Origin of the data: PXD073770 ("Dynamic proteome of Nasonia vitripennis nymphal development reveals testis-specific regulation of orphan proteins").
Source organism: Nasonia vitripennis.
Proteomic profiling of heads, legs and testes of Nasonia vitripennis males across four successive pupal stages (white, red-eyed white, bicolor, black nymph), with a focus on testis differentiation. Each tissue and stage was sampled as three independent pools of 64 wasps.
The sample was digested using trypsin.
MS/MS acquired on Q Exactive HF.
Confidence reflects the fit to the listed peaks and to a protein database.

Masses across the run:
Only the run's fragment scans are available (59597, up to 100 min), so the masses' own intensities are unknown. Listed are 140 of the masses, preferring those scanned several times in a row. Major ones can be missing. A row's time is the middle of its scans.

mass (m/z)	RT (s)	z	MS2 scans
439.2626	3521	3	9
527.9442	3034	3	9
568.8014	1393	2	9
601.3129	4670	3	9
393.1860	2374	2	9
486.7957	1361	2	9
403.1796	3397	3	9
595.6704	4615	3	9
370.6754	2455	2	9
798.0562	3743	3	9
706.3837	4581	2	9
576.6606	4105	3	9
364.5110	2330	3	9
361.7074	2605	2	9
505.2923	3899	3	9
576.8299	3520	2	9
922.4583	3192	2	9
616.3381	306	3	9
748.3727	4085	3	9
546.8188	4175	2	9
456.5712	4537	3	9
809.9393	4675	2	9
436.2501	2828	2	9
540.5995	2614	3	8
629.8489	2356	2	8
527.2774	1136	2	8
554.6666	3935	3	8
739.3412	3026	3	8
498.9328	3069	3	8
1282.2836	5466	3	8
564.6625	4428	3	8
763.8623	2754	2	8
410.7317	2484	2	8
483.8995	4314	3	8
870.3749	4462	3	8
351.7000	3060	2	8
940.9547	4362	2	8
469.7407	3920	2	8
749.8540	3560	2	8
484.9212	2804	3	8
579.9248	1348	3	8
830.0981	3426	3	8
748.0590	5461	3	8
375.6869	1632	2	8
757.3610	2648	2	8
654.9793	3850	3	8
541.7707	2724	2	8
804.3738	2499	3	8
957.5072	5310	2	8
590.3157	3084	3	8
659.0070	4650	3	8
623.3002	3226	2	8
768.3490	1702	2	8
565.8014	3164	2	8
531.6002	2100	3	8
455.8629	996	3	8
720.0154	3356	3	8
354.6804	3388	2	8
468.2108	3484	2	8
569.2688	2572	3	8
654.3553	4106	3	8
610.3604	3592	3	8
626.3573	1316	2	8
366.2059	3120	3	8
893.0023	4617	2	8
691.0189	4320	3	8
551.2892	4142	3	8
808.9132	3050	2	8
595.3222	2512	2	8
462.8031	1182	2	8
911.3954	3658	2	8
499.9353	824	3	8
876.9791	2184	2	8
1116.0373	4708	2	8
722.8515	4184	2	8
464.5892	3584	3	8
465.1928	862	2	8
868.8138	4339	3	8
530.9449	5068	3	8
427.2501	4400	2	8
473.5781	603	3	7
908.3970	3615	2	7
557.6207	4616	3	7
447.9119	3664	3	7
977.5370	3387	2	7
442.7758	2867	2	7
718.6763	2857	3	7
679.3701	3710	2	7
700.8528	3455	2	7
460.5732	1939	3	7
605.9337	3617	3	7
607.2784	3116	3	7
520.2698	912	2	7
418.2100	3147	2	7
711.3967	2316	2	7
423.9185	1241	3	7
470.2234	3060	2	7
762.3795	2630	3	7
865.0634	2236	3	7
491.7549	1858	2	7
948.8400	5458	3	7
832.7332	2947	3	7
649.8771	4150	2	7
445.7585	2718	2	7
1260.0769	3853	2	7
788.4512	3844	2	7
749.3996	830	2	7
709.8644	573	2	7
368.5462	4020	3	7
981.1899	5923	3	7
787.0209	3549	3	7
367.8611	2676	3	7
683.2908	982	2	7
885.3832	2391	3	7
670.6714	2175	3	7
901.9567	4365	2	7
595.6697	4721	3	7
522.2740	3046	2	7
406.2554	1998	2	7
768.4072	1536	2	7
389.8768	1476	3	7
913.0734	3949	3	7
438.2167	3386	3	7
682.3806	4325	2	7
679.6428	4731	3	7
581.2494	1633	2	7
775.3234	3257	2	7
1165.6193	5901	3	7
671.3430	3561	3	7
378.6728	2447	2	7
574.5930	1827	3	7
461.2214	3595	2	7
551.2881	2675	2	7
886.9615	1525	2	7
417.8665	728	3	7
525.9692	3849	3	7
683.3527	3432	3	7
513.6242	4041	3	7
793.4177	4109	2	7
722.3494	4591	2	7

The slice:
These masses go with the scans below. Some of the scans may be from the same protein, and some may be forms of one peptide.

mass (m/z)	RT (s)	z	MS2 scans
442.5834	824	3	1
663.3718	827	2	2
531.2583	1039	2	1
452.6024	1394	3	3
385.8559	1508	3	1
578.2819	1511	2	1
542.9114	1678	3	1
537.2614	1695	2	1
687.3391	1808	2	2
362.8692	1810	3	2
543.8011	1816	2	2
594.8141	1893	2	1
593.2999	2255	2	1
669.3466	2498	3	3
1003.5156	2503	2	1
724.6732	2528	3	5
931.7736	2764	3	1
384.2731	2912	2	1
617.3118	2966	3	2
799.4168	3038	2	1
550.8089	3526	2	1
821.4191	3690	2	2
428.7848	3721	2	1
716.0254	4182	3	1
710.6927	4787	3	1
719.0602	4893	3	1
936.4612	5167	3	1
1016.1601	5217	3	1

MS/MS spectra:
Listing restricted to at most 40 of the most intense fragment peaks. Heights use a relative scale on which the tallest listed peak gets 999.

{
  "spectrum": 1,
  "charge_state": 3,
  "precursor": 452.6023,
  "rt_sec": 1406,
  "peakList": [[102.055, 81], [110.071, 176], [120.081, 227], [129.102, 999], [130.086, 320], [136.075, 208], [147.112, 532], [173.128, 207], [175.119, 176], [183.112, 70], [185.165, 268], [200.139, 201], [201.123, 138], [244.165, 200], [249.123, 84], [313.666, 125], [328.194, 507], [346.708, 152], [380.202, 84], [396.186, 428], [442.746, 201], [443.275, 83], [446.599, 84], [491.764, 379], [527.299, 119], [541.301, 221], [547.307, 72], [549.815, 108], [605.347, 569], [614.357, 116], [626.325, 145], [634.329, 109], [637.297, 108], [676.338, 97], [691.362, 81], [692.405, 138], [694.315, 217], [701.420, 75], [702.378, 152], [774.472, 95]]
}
Peptide matches: {"KPKKTPEVTEAK": "leaning, 75%"}
Protein: Titin (A0A7M7QQV0), if the peptide is right
Ion assignments:
102.06 imm(E)
129.10 y1-H2O
130.09 y1-NH3
147.11 y1
200.14 y2-H2O
201.12 y2-NH3
446.60 parent-H2O^3
547.31 y5
605.35 b11^2
614.36 y11^2
676.34 y6

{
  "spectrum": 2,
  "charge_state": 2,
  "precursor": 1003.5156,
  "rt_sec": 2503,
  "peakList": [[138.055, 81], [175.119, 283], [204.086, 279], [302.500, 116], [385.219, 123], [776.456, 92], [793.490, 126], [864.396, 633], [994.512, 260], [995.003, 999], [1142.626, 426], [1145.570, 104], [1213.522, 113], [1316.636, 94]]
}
Peptide matches: {"RVELPVVPHDSC(+57.02)QNSLR": "fairly confident, 90%"}
Protein: Phenoloxidase-activating factor 2 (100114842, A0A7M6ULQ6)
Ion assignments:
175.12 y1
385.22 b3
776.46 b7-NH3
793.49 b7
864.40 y7
994.51 parent-H2O^2
995.00 parent-NH3^2
1142.63 b10
1213.52 y10

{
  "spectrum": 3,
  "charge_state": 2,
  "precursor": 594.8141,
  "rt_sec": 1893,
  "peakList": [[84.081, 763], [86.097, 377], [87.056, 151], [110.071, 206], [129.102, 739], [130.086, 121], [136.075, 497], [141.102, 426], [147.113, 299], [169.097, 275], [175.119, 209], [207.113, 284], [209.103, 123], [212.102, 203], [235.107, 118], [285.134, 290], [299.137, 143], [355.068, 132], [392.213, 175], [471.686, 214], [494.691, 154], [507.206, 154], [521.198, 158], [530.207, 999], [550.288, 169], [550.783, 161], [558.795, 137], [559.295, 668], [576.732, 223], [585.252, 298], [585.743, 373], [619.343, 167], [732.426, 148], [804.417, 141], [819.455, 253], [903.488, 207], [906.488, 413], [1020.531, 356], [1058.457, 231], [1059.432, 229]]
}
Peptide matches: {"APNSSLNLTGSK": "confident, 99%"}
Protein: Vesicle-fusing ATPase (A0A7M7QVM7)
Ion assignments:
84.08 imm(K-NH3)
86.10 imm(L/I)
87.06 imm(N)
129.10 y1-H2O
130.09 y1-NH3
141.10 a2
147.11 y1
169.10 b2
299.14 int PNS
392.21 y4
550.29 y11-H2O^2
550.78 y11-NH3^2
559.30 y11^2
619.34 y6
732.43 y7
819.46 y8
906.49 y9
1020.53 y10

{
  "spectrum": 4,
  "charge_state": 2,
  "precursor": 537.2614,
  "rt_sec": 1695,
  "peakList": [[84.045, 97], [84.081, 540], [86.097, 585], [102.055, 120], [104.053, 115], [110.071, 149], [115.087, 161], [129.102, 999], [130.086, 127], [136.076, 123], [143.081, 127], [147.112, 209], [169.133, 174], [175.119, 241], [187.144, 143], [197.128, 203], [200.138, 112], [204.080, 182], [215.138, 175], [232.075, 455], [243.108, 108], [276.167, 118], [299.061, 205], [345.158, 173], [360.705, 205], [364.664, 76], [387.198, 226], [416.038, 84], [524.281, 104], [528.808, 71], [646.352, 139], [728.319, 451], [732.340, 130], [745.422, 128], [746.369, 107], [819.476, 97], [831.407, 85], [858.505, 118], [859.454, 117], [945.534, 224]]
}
Peptide matches: {"NQVGAENWR": "tentative, 40%"}
Protein: Importin N-terminal domain-containing protein (A0A7M7GBH0), if the peptide is right
Ion assignments:
84.05 imm(E-H2O)
102.06 imm(E)
175.12 y1
243.11 b2
732.34 y6
831.41 y7
Probable second peptide in the scan: KSLVQLETR (2+, m/z 537.32): y2 276.17, y5 646.35, y6 745.42, y7 858.51, y8 945.53

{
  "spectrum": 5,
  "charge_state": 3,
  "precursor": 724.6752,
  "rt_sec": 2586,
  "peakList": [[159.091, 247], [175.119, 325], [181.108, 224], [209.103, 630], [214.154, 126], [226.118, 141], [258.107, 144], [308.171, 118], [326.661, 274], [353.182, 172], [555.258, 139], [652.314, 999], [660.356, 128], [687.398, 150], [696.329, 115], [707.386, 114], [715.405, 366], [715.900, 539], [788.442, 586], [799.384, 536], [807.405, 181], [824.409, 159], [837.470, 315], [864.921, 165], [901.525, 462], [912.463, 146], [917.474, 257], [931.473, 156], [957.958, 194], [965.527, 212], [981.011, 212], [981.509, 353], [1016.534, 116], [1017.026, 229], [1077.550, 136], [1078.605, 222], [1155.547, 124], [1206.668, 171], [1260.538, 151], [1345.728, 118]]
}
Peptide matches: {"AGEWDTQTKNEIFPHQDR": "confident, 99%"}
Protein: Phenoloxidase-activating factor 2 (100114842, A0A7M6ULQ6)
Ion assignments:
159.09 imm(W)
175.12 y1
258.11 b3
326.66 y5^2
555.26 y4
652.31 y5
799.38 y6
807.41 y13^2
864.92 y14^2
912.46 y7
957.96 y15^2
1155.55 y9
1260.54 b11
Probable second peptide in the scan: QIQLQGAHNIIGR (2+, m/z 724.41): y8 837.47, y9 965.53, y10 1078.61, y11 1206.67

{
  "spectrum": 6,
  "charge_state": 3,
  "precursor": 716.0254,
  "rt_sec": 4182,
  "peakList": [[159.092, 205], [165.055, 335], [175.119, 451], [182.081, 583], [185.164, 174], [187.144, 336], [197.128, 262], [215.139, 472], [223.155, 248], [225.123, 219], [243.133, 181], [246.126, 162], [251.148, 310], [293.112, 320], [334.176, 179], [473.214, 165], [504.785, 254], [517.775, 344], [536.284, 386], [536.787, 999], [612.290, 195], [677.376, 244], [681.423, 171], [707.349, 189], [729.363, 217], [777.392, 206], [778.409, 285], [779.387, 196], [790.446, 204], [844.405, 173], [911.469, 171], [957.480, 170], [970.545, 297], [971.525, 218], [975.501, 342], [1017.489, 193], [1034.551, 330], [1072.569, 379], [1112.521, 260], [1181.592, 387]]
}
Peptide matches: {"LGYVC(+57.02)PHDVAPM(+15.99)LQQFVR": "fairly confident, 90%"}
Protein: Importin N-terminal domain-containing protein (A0A7M7GBH0)
Ion assignments:
175.12 y1
334.18 b3
517.78 y8^2
677.38 y5
777.39 y13^2
790.45 y6
970.55 y8-CH4SO
1034.55 y8
1112.52 b10

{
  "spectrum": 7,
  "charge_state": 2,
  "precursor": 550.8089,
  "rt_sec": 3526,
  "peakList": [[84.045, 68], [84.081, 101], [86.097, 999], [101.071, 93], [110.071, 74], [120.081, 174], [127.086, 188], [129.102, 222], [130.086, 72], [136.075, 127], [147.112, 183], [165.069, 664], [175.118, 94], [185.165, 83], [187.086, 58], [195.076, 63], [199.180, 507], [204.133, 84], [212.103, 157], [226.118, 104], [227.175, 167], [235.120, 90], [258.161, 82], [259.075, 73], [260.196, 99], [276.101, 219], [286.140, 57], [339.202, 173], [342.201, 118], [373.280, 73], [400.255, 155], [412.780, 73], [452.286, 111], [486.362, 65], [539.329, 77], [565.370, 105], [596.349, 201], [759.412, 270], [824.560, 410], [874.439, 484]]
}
Peptide matches: {"LLDYGPIGPR": "confident, 99%"}
Protein: Vesicle-fusing ATPase (A0A7M7QVM7)
Ion assignments:
86.10 imm(L/I)
136.08 imm(Y)
175.12 y1
199.18 a2
227.18 b2
342.20 b3
539.33 y5
596.35 y6
759.41 y7
874.44 y8

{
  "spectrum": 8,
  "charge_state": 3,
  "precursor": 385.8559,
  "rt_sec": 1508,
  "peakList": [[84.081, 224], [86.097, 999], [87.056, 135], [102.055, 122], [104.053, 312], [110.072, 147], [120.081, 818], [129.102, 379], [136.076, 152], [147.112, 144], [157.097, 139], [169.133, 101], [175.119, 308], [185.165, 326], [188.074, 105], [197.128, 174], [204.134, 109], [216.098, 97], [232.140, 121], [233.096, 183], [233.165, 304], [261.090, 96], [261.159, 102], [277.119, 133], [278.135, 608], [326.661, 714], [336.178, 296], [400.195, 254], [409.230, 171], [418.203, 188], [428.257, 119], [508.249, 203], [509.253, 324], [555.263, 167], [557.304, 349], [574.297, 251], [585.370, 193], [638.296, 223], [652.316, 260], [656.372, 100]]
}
Against scan 5, this peptide measures about 1016.46 Da lighter. The peaks in common include scan 5's y1, y4, y5 and y5^2.
Peptide matches: {"NEIFPHQDR": "confident, 99%"}
Protein: Phenoloxidase-activating factor 2 (100114842, A0A7M6ULQ6)
Ion assignments:
86.10 imm(L/I)
87.06 a1
102.06 imm(E)
110.07 imm(H)
120.08 imm(F)
175.12 y1
216.10 a2
233.17 int IF-CO
261.16 int IF
278.14 y4^2
326.66 y5^2
400.20 y6^2
418.20 y3
555.26 y4
652.32 y5

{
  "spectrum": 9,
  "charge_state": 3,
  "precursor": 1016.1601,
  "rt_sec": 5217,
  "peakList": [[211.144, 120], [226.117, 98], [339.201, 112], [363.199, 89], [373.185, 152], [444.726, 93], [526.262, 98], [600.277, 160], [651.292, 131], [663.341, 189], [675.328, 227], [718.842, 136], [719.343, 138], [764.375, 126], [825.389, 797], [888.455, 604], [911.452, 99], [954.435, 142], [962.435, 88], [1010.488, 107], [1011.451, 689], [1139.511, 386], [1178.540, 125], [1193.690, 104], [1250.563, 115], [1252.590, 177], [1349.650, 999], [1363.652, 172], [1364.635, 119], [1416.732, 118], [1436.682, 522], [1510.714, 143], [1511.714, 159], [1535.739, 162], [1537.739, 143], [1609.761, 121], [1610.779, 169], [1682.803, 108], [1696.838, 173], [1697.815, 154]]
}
Peptide matches: {"GKPEGMPFQMFIFVSPIQGEPMAYTSR at M+1": "fairly confident, 90%"}
Protein: Uncharacterized protein (100118565, A0A7M6UW47)
Ion assignments:
211.14 int PI
226.12 b5-H2O^2
339.20 int PIQ
363.20 y3
373.19 int PFQ
526.26 y4
600.28 b6
651.29 int PFQMF
675.33 y12^2
718.84 y13^2
719.34 y13^2 M+1
764.38 int PFQMFI
825.39 y7
954.44 y8
1011.45 y9
1139.51 y10
1250.56 b11
1252.59 y11
1349.65 y12
1363.65 b12
1436.68 y13
1510.71 b13
1511.71 b13 M+1
1535.74 y14
1609.76 b14
1682.80 y15
1696.84 b15

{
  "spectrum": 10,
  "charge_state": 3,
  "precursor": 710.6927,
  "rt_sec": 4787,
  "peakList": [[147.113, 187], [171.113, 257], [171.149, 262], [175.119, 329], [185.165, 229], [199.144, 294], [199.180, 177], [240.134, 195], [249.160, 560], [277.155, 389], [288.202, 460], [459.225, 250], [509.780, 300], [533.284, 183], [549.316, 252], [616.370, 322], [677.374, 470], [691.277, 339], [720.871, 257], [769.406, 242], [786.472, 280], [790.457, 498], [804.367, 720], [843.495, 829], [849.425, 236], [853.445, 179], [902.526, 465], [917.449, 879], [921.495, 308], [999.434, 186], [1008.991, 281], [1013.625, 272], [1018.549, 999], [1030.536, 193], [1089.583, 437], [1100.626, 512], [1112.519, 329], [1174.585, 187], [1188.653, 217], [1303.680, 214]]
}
Against scan 6, this peptide measures about 16.00 Da lighter. Recurring here: scan 6's b10, y1, y5 and y6. Shifted by that mass, divided by the ion's charge: that scan's y8 to 1018.55, y8^2 to 509.78, y13^2 to 769.41.
Peptide matches: {"LGYVC(+57.02)PHDVAPMLQQFVR": "confident, 99%"}
Protein: Importin N-terminal domain-containing protein (A0A7M7GBH0)
Ion assignments:
171.11 b2
175.12 y1
509.78 y8^2
549.32 y4
677.37 y5
720.87 y12^2
769.41 y13^2
790.46 y6
849.43 y14^2
921.50 y7
1008.99 y17^2
1018.55 y8
1089.58 y9
1112.52 b10
1188.65 y10
1303.68 y11
Probable second peptide in the scan: RM(+15.99)ANSDILISGLGGLGVEIAK (3+, m/z 710.72): y1 147.11, y6 616.37, y8 786.47, b7 804.37, y9 843.50, b8 917.45, b9 1030.54, y12 1100.63, b11 1174.59

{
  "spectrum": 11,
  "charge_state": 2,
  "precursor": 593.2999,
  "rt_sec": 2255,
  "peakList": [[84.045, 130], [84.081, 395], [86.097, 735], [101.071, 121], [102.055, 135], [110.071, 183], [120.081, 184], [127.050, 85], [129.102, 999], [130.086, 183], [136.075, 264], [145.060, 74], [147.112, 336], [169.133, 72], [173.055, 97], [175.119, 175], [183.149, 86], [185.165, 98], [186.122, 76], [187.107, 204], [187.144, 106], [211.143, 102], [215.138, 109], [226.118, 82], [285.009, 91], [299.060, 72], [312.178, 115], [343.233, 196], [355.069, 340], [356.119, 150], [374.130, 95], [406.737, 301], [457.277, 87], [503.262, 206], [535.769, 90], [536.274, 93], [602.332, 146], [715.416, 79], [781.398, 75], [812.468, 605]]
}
Peptide matches: {"GDGGSPLVC(+57.02)PVK": "confident, 99%"}
Protein: Phenoloxidase-activating factor 2 (100114842, A0A7M6ULQ6)
Ion assignments:
84.08 imm(K-NH3)
86.10 imm(L/I)
129.10 y1-H2O
130.09 y1-NH3
145.06 a2
147.11 y1
173.06 b2
183.15 int PL-CO
211.14 int PL
343.23 y3
356.12 b5-H2O
374.13 b5
406.74 y7^2
503.26 y4
602.33 y5
715.42 y6
812.47 y7

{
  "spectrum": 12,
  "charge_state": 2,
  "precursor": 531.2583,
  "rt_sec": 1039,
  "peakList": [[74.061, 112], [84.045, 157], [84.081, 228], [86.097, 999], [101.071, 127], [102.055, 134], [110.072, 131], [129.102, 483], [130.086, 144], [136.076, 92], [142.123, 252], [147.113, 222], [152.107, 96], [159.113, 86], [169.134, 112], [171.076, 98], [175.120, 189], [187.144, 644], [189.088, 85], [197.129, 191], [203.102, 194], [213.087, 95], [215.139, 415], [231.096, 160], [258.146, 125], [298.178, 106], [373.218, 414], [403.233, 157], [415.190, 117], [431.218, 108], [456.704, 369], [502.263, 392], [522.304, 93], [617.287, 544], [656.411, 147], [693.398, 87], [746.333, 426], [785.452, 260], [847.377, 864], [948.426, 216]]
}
Peptide matches: {"LTTEDEPTR": "confident, 99%"}
Protein: Importin N-terminal domain-containing protein (A0A7M7GBH0)
Ion assignments:
74.06 imm(T)
84.05 imm(E-H2O)
86.10 imm(L/I)
102.06 imm(E)
175.12 y1
187.14 a2
197.13 b2-H2O
203.10 int TT
213.09 int TE-H2O
215.14 b2
231.10 int TE
298.18 b3-H2O
373.22 y3
415.19 y7-H2O^2
502.26 y4
617.29 y5
746.33 y6
847.38 y7
948.43 y8

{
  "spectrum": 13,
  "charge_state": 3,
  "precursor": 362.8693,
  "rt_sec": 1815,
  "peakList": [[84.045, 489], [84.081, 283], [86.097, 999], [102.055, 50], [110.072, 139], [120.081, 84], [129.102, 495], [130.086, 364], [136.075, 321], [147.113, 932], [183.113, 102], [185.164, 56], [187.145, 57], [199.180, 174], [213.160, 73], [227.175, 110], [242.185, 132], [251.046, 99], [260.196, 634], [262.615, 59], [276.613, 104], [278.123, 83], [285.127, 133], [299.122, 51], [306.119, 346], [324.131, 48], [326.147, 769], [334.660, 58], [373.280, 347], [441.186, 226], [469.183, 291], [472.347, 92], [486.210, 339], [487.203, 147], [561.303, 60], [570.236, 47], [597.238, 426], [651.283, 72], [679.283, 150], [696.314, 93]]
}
Peptide matches: {"EGHYQVILK": "confident, 99%"}
Protein: Phenoloxidase-activating factor 2 (100114842, A0A7M6ULQ6)
Ion assignments:
84.05 imm(E-H2O)
84.08 imm(K-NH3)
86.10 imm(L/I)
102.06 a1
110.07 imm(H)
129.10 y1-H2O
130.09 y1-NH3
136.08 imm(Y)
147.11 y1
185.16 int VI-CO
187.15 y3^2
199.18 int IL-CO
213.16 int VI
227.18 int IL
242.19 y2-H2O
260.20 y2
299.12 b5-H2O^2
306.12 b3-H2O
324.13 b3
373.28 y3
469.18 b4-H2O
472.35 y4
486.21 int GHYQ
597.24 b5-H2O
696.31 b6-H2O

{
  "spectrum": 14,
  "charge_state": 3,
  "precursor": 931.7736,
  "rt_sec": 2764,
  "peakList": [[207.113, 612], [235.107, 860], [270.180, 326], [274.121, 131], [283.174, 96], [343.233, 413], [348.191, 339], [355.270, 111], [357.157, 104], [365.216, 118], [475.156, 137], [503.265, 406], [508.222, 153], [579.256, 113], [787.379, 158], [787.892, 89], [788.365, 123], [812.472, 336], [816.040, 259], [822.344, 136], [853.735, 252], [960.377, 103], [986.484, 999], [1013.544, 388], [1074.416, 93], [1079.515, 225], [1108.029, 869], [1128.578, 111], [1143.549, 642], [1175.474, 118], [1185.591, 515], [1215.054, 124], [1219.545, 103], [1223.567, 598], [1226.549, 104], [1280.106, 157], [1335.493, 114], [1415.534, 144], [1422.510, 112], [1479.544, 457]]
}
Against scan 11, this peptide measures about 1607.71 Da heavier. The peaks in common include that scan's y3, y4 and y7.
Peptide matches: {"SFIC(+57.02)AGGEPGKDTC(+57.02)KGDGGSPLVC(+57.02)PVK": "confident, 99%"}
Protein: Phenoloxidase-activating factor 2 (100114842, A0A7M6ULQ6)
Ion assignments:
207.11 a2
235.11 b2
274.12 int IC(+57.02)
283.17 int PGK
343.23 y3
348.19 b3
357.16 int VC(+57.02)P
503.27 y4
508.22 b4
579.26 b5
787.89 y15^2
812.47 y7
816.04 y24^3
822.34 b8
853.74 y25^3
986.48 y19^2
1013.54 y10
1079.52 y21^2
1108.03 y22^2
1128.58 y11
1143.55 y23^2
1185.59 y12
1215.05 y24-NH3^2
1219.55 b12
1223.57 y24^2
1280.11 y25^2
Probable second peptide in the scan: VGLIGSC(+57.02)TNSSYEDM(+15.99)GR (2+, m/z 931.41): b3 270.18, y8 960.38, y9 1074.42, y11 1335.49, y13 1479.54

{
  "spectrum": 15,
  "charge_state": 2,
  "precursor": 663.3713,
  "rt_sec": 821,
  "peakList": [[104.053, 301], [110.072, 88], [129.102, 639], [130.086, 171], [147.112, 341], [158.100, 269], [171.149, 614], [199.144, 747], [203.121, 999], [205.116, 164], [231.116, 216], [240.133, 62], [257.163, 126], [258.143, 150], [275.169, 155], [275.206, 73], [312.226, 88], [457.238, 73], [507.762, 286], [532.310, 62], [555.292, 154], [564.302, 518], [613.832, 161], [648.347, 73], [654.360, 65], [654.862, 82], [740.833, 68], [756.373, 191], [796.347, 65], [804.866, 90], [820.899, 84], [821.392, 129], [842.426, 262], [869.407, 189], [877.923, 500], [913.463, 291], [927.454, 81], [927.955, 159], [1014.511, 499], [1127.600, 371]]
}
Peptide matches: {"VVLTAGHC(+57.02)VNKK": "confident, 99%"}
Protein: Phenoloxidase-activating factor 2 (100114842, A0A7M6ULQ6)
Ion assignments:
110.07 imm(H)
129.10 y1-H2O
130.09 y1-NH3
147.11 y1
171.15 a2
199.14 b2
275.21 y2
312.23 b3
457.24 y8^2
507.76 y9^2
555.29 y10-H2O^2
564.30 y10^2
613.83 y11^2
648.35 y5
654.36 parent-H2O^2
654.86 parent-NH3^2
842.43 y7
913.46 y8
1014.51 y9
1127.60 y10

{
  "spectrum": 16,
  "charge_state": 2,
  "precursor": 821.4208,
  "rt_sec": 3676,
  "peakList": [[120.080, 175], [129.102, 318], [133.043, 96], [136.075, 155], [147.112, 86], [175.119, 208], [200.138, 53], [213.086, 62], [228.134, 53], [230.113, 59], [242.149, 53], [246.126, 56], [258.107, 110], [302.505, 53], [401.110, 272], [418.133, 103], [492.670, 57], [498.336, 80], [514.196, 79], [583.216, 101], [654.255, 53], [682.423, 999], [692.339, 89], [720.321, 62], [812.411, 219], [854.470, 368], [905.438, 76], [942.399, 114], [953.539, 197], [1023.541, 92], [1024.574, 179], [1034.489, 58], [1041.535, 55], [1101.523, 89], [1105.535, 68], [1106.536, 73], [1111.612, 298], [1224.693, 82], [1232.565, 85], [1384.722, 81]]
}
Peptide matches: {"QEC(+57.02)LSAVGDPSPLIR": "confident, 99%"}
Protein: Importin N-terminal domain-containing protein (A0A7M7GBH0)
Ion assignments:
133.04 imm(C(cam))
175.12 y1
213.09 int DP
228.13 int AVG
230.11 a2
258.11 b2
401.11 b3-NH3
418.13 b3
498.34 y4
514.20 b4-NH3
682.42 y6
812.41 parent-H2O^2
854.47 y8
942.40 b9-H2O
953.54 y9
1024.57 y10
1111.61 y11
1224.69 y12
1384.72 y13

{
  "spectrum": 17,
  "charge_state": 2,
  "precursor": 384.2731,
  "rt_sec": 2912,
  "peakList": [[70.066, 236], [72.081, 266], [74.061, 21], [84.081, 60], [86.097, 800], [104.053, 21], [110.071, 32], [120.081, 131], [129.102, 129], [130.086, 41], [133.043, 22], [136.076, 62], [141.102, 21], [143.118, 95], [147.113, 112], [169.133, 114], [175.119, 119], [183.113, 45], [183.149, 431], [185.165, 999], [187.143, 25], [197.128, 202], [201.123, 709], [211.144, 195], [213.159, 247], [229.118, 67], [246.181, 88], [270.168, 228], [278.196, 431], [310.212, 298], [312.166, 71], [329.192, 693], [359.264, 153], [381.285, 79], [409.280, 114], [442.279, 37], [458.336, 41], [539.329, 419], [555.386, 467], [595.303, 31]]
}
Peptide matches: {"LVPVLVK": "fairly confident, 95%"}
Protein: Importin N-terminal domain-containing protein (A0A7M7GBH0)
Ion assignments:
70.07 imm(P)
72.08 imm(V)
84.08 imm(K-NH3)
86.10 imm(L/I)
129.10 y1-H2O
130.09 y1-NH3
147.11 y1
169.13 int VP-CO
185.17 a2
197.13 int VP
213.16 b2
246.18 y2
278.20 y5^2
310.21 b3
359.26 y3
381.29 a4
409.28 b4
458.34 y4
555.39 y5

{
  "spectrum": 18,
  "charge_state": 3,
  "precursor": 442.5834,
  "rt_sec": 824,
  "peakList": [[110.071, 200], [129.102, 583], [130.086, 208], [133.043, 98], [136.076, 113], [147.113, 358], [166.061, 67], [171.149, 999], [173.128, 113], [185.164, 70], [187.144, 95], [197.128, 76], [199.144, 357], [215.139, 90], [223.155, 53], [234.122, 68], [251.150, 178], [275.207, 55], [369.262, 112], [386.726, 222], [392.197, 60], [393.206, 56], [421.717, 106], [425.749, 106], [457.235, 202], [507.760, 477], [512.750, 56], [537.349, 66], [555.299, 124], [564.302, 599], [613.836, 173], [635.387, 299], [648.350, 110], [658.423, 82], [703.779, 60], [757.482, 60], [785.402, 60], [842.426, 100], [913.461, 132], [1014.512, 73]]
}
Same neutral mass as scan 15, in a different charge state and at about the same time. Shared peaks include scan 15's y5, y7, y8, y8^2, y9, y9^2, y10^2 and y11^2.
Peptide matches: {"VVLTAGHC(+57.02)VNKK": "confident, 99%"}
Protein: Phenoloxidase-activating factor 2 (100114842, A0A7M6ULQ6)
Ion assignments:
110.07 imm(H)
129.10 y1-H2O
130.09 y1-NH3
133.04 imm(C(cam))
147.11 y1
171.15 a2
187.14 int LT-CO
197.13 int LT-H2O
199.14 b2
215.14 int LT
275.21 y2
393.21 y6^2
421.72 y7^2
457.24 y8^2
507.76 y9^2
555.30 y10-H2O^2
564.30 y10^2
613.84 y11^2
648.35 y5
785.40 y6
842.43 y7
913.46 y8
1014.51 y9

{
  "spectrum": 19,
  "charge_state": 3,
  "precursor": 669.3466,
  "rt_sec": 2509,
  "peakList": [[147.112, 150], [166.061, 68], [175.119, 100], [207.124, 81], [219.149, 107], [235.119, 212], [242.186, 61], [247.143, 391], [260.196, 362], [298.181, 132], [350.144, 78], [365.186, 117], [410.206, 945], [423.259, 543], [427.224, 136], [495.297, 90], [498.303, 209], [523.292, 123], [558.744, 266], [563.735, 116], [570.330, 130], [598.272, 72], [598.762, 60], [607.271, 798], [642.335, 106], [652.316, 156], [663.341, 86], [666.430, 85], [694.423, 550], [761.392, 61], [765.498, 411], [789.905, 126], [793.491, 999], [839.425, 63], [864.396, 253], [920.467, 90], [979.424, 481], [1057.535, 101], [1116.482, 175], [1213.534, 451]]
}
Same neutral mass as scan 2, in a different charge state and at about the same time. Shared peaks include that scan's b7, y1, y7 and y10.
Peptide matches: {"RVELPVVPHDSC(+57.02)QNSLR": "confident, 99%"}
Protein: Phenoloxidase-activating factor 2 (100114842, A0A7M6ULQ6)
Ion assignments:
175.12 y1
207.12 int PH-CO
235.12 int PH
298.18 b5^2
350.14 int PHD
498.30 b4
558.74 y9^2
598.76 y10-NH3^2
607.27 y10^2
663.34 parent-H2O^3
666.43 a6
694.42 b6
765.50 a7
793.49 b7
864.40 y7
979.42 y8
1116.48 y9
1213.53 y10

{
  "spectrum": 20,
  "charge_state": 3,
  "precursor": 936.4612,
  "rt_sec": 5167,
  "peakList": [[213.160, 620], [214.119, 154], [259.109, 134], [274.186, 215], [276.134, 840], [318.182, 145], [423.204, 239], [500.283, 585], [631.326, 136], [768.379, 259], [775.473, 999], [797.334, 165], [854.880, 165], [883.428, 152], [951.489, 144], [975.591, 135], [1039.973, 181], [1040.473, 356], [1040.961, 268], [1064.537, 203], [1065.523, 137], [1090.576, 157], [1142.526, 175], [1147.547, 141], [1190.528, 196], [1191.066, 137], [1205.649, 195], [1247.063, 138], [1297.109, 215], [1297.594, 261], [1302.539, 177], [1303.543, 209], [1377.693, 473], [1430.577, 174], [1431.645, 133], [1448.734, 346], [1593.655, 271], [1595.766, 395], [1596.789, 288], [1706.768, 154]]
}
Peptide matches: {"LVVNSNVMQLLYQC(+57.02)MQDHMPEVR at M+3": "leaning, 80%", "LVVNSN(+0.98)VMQLLYQC(+57.02)MQDHMPEVR at M+2": "doubtful, 5%"}
Either deamidation, or the instrument picked a heavier isotope.
Protein: Importin N-terminal domain-containing protein (A0A7M7GBH0)
Ion assignments (best match):
213.16 b2
274.19 y2
500.28 y4
631.33 y5
768.38 y6
797.33 y12^2
1039.97 y16^2
1040.47 y16^2 M+1
1142.53 y9
1247.06 y20^2
1302.54 y10
1303.54 y10 M+1
1430.58 y11
1593.66 y12
1706.77 y13

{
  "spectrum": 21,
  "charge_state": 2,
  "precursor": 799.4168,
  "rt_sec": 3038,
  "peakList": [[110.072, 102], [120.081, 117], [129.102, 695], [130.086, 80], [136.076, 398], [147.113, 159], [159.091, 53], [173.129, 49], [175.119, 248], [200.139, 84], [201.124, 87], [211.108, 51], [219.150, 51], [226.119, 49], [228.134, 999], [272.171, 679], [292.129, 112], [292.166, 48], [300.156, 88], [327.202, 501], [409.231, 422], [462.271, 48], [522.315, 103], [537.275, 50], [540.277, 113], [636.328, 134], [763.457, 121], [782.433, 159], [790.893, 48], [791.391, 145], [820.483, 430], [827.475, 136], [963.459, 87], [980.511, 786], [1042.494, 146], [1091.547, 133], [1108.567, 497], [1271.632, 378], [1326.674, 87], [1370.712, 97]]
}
Peptide matches: {"LNVYQC(+57.02)GGALIHPR": "confident, 99%"}
Protein: Phenoloxidase-activating factor 2 (100114842, A0A7M6ULQ6)
Ion assignments:
110.07 imm(H)
136.08 imm(Y)
175.12 y1
200.14 a2
211.11 b2-NH3
228.13 b2
272.17 y2
292.13 int YQ
327.20 b3
409.23 y3
522.32 y4
636.33 y11^2
763.46 y7
790.89 parent-NH3^2
820.48 y8
980.51 y9
1091.55 y10-NH3
1108.57 y10
1271.63 y11
1326.67 b12
1370.71 y12

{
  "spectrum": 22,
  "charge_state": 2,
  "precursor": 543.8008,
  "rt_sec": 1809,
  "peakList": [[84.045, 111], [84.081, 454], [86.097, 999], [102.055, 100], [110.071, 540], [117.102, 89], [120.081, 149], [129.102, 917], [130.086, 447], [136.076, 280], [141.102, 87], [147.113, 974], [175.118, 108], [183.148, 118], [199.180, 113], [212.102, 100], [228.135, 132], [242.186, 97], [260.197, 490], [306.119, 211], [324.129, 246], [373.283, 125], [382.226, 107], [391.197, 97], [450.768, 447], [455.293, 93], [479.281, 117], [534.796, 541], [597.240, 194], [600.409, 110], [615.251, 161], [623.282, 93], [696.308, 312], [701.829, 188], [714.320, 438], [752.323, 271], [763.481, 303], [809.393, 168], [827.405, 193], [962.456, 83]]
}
Same neutral mass as scan 13, at another charge and at about the same time. The peaks in common include scan 13's b3, y1, y2 and y3.
Peptide matches: {"EGHYQVILK": "confident, 99%"}
Protein: Phenoloxidase-activating factor 2 (100114842, A0A7M6ULQ6)
Ion assignments:
84.05 imm(E-H2O)
84.08 imm(K-NH3)
86.10 imm(L/I)
102.06 a1
110.07 imm(H)
129.10 y1-H2O
130.09 y1-NH3
136.08 imm(Y)
147.11 y1
228.14 int QV
242.19 y2-H2O
260.20 y2
306.12 b3-H2O
324.13 b3
373.28 y3
391.20 int YQV
450.77 y7^2
479.28 y8^2
534.80 parent-H2O^2
597.24 b5-H2O
600.41 y5
615.25 b5
696.31 b6-H2O
714.32 b6
809.39 b7-H2O
827.41 b7

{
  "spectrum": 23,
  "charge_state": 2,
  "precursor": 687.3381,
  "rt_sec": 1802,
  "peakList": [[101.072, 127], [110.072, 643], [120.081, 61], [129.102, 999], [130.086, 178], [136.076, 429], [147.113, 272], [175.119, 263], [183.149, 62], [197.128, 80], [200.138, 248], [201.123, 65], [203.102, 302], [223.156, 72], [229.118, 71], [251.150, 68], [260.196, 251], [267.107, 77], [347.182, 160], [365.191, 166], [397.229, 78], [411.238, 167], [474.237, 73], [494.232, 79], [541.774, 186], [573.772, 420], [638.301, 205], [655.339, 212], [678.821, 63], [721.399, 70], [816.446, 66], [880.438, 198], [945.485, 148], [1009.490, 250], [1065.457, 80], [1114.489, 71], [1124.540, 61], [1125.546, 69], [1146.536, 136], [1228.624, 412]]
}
Peptide matches: {"NLHESTLGM(+15.99)DLK": "fairly confident, 90%"}
Protein: 60S ribosomal protein L29 (100115975, A0A7M7G7N2)
Ion assignments:
110.07 imm(H)
129.10 y1-H2O
130.09 y1-NH3
147.11 y1
200.14 a2
201.12 int DL-CO
223.16 int LH-CO
229.12 int DL
251.15 int LH
260.20 y2
267.11 int HE
347.18 b3-H2O
365.19 b3
494.23 b4
541.77 y10-CH4SO^2
573.77 y10^2
655.34 parent-CH4SO^2
678.82 parent-NH3^2
816.45 y8-CH4SO
880.44 y8
945.49 y9-CH4SO
1009.49 y9
1114.49 b10
1146.54 y10

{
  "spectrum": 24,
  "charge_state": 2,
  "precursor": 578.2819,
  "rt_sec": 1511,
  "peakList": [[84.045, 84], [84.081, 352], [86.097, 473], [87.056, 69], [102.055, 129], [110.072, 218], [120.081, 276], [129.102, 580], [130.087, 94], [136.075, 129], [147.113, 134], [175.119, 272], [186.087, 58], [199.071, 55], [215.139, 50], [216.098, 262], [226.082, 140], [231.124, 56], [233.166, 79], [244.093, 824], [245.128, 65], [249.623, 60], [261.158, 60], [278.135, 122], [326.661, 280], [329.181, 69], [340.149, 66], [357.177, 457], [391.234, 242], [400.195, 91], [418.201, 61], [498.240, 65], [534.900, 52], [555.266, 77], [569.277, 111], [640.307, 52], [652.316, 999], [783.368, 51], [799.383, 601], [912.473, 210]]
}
Same neutral mass as scan 8, at another charge and at about the same time. Shared peaks include scan 8's y1, y3, y4, y4^2, y5, y5^2 and y6^2.
Peptide matches: {"NEIFPHQDR": "confident, 99%"}
Protein: Phenoloxidase-activating factor 2 (100114842, A0A7M6ULQ6)
Ion assignments:
84.05 imm(E-H2O)
86.10 imm(L/I)
87.06 a1
102.06 imm(E)
110.07 imm(H)
120.08 imm(F)
175.12 y1
216.10 a2
226.08 b2-H2O
233.17 int IF-CO
244.09 b2
245.13 int FP
261.16 int IF
278.14 y4^2
326.66 y5^2
329.18 a3
340.15 b3-NH3
357.18 b3
400.20 y6^2
418.20 y3
555.27 y4
569.28 parent-H2O^2
652.32 y5
799.38 y6
912.47 y7

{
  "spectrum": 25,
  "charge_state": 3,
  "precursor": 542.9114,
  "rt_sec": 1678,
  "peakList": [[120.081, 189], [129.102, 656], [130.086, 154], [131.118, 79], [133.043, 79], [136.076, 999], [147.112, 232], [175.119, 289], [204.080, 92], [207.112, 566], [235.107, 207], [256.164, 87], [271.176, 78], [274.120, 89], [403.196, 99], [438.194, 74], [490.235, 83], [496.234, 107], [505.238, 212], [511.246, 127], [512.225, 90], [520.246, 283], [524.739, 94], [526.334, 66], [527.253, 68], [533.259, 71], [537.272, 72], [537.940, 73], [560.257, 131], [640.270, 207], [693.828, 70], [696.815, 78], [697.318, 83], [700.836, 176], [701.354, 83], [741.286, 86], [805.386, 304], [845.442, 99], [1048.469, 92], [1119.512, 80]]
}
Compared with scan 14, this peptide measures about 1166.59 Da lighter. Recurring here: that scan's b2. Shifted by that mass, divided by the ion's charge: that scan's y19^2 to 403.20 (y7^2 here), y22^2 to 524.74 (y10^2 here), y23^2 to 560.26 (y11^2 here), y24^2 to 640.27 (y12^2 here), y25^2 to 696.82 (y13^2 here).
Peptide matches: {"SFIC(+57.02)AGGEPGKDTC(+57.02)K": "confident, 99%"}
Protein: Phenoloxidase-activating factor 2 (100114842, A0A7M6ULQ6)
Ion assignments:
120.08 imm(F)
129.10 y1-H2O
130.09 y1-NH3
133.04 imm(C(cam))
147.11 y1
207.11 a2
235.11 b2
403.20 y7^2
524.74 y10^2
560.26 y11^2
640.27 y12^2
696.82 y13^2
697.32 y13^2 M+1
805.39 y7
1048.47 y10
1119.51 y11

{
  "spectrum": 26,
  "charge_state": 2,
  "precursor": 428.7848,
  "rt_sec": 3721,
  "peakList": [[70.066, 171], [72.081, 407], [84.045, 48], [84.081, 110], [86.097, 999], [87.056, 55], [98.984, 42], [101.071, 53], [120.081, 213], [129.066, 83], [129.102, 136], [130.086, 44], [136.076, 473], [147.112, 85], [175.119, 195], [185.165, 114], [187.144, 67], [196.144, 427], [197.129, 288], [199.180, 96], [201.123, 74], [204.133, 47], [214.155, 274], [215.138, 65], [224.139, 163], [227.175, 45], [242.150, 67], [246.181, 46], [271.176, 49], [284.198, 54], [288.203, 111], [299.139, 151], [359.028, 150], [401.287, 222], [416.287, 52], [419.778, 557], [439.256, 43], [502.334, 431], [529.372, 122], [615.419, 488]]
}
Peptide matches: {"QILTLLR": "confident, 99%"}
Protein: Importin N-terminal domain-containing protein (A0A7M7GBH0)
Ion assignments:
84.05 imm(Q-NH3)
86.10 imm(L/I)
101.07 a1
175.12 y1
187.14 int LT-CO
197.13 int LT-H2O
199.18 int IL-CO
214.16 a2
215.14 int LT
224.14 b2-H2O
227.18 int IL
242.15 b2
271.18 y2-NH3
288.20 y2
401.29 y3
419.78 parent-H2O^2
439.26 b4-NH3
502.33 y4
615.42 y5

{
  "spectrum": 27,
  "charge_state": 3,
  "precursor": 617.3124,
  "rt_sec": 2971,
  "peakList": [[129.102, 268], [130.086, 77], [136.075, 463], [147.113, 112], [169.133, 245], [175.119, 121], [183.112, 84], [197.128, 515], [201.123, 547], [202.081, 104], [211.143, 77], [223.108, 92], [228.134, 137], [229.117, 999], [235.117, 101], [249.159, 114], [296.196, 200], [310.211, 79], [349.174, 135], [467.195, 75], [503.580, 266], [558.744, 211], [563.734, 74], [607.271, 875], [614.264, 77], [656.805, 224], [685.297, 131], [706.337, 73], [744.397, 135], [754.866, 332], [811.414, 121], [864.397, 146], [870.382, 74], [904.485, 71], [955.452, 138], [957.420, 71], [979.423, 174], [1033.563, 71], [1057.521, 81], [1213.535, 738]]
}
Compared with scan 2, this peptide measures about 156.10 Da lighter. Recurring here: that scan's y1, y7 and y10. Shifted by that mass: that scan's b3 to 229.12 (b2 here).
Peptide matches: {"VELPVVPHDSC(+57.02)QNSLR": "confident, 99%"}
Protein: Phenoloxidase-activating factor 2 (100114842, A0A7M6ULQ6)
Ion assignments:
169.13 int PV-CO
175.12 y1
197.13 int PV
201.12 a2
202.08 int NS
211.14 int LP
229.12 b2
235.12 int PH
296.20 int PVV
310.21 int LPV
503.58 y13^3
558.74 y9^2
607.27 y10^2
656.81 y11^2
706.34 y12^2
754.87 y13^2
811.41 y14^2
864.40 y7
979.42 y8
1213.54 y10

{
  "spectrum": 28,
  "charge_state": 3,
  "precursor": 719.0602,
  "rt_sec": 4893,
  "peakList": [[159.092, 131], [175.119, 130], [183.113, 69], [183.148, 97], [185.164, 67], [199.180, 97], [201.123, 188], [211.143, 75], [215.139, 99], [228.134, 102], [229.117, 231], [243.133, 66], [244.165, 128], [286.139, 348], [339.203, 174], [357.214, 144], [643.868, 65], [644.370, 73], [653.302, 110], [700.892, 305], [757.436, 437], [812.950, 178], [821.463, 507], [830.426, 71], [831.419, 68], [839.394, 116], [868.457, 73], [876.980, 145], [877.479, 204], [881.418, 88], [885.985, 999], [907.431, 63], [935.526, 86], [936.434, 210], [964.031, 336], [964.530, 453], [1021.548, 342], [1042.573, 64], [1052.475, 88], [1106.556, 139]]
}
Peptide matches: {"IDGVEQLNNILVIGMTNRR": "confident, 99%"}
Protein: Vesicle-fusing ATPase (A0A7M7QVM7)
Ion assignments:
175.12 y1
201.12 a2
228.13 int LN
229.12 b2
286.14 b3
643.87 y11^2
644.37 y11^2 M+1
700.89 y12^2
757.44 y13^2
812.95 y14-NH3^2
821.46 y14^2
830.43 y7-NH3
876.98 y15-H2O^2
877.48 y15-NH3^2
885.99 y15^2
935.53 y16^2
964.03 y17^2
964.53 y17^2 M+1
1021.55 y18^2
1042.57 y9-NH3

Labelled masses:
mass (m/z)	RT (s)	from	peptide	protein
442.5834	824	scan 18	VVLTAGHC(+57.02)VNKK	Phenoloxidase-activating factor 2 (A0A7M6ULQ6)
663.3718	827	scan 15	VVLTAGHC(+57.02)VNKK	Phenoloxidase-activating factor 2 (A0A7M6ULQ6)
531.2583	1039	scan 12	LTTEDEPTR	Importin N-terminal domain-containing protein (A0A7M7GBH0)
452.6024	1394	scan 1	KPKKTPEVTEAK (uncertain)	Titin (A0A7M7QQV0), if the peptide is right
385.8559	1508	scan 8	NEIFPHQDR	Phenoloxidase-activating factor 2 (A0A7M6ULQ6)
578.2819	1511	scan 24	NEIFPHQDR	Phenoloxidase-activating factor 2 (A0A7M6ULQ6)
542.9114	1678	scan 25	SFIC(+57.02)AGGEPGKDTC(+57.02)K	Phenoloxidase-activating factor 2 (A0A7M6ULQ6)
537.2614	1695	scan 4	NQVGAENWR (only a guess)	Importin N-terminal domain-containing protein (A0A7M7GBH0), if the peptide is right
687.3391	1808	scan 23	NLHESTLGM(+15.99)DLK	60S ribosomal protein L29 (A0A7M7G7N2)
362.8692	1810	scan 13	EGHYQVILK	Phenoloxidase-activating factor 2 (A0A7M6ULQ6)
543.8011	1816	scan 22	EGHYQVILK	Phenoloxidase-activating factor 2 (A0A7M6ULQ6)
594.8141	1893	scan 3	APNSSLNLTGSK	Vesicle-fusing ATPase (A0A7M7QVM7)
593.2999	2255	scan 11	GDGGSPLVC(+57.02)PVK	Phenoloxidase-activating factor 2 (A0A7M6ULQ6)
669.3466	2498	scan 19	RVELPVVPHDSC(+57.02)QNSLR	Phenoloxidase-activating factor 2 (A0A7M6ULQ6)
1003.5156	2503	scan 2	RVELPVVPHDSC(+57.02)QNSLR	Phenoloxidase-activating factor 2 (A0A7M6ULQ6)
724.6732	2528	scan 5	AGEWDTQTKNEIFPHQDR	Phenoloxidase-activating factor 2 (A0A7M6ULQ6)
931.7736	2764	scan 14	SFIC(+57.02)AGGEPGKDTC(+57.02)KGDGGSPLVC(+57.02)PVK	Phenoloxidase-activating factor 2 (A0A7M6ULQ6)
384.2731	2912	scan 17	LVPVLVK	Importin N-terminal domain-containing protein (A0A7M7GBH0)
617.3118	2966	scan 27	VELPVVPHDSC(+57.02)QNSLR	Phenoloxidase-activating factor 2 (A0A7M6ULQ6)
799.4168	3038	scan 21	LNVYQC(+57.02)GGALIHPR	Phenoloxidase-activating factor 2 (A0A7M6ULQ6)
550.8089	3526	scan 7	LLDYGPIGPR	Vesicle-fusing ATPase (A0A7M7QVM7)
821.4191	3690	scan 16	QEC(+57.02)LSAVGDPSPLIR	Importin N-terminal domain-containing protein (A0A7M7GBH0)
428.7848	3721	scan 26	QILTLLR	Importin N-terminal domain-containing protein (A0A7M7GBH0)
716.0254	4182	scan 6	LGYVC(+57.02)PHDVAPM(+15.99)LQQFVR	Importin N-terminal domain-containing protein (A0A7M7GBH0)
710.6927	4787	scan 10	LGYVC(+57.02)PHDVAPMLQQFVR	Importin N-terminal domain-containing protein (A0A7M7GBH0)
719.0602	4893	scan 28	IDGVEQLNNILVIGMTNRR	Vesicle-fusing ATPase (A0A7M7QVM7)
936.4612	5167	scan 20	LVVNSNVMQLLYQC(+57.02)MQDHMPEVR at M+3 (uncertain)	Importin N-terminal domain-containing protein (A0A7M7GBH0)
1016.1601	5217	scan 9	GKPEGMPFQMFIFVSPIQGEPMAYTSR at M+1	Uncharacterized protein (A0A7M6UW47)

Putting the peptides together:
- Scans 2, 5, 8, 11, 13, 14, 15, 18, 19, 21, 22, 24, 25 and 27: 10 peptides of Phenoloxidase-activating factor 2 (100114842, A0A7M6ULQ6). These scans cover residues 196-221, 230-247, 312-337 and 350-376 of its 431 residues.
- Scans 3, 7 and 28: 3 peptides of Vesicle-fusing ATPase (A0A7M7QVM7). These scans cover residues 192-203, 362-380 and 612-621 of its 744 residues.
- Scans 6, 10, 12, 16, 17, 20 and 26: 6 peptides of Importin N-terminal domain-containing protein (A0A7M7GBH0). These scans cover residues 14-20, 57-65, 93-107, 300-306, 669-691 and 785-802 of its 897 residues. Scan 4 may belong here too.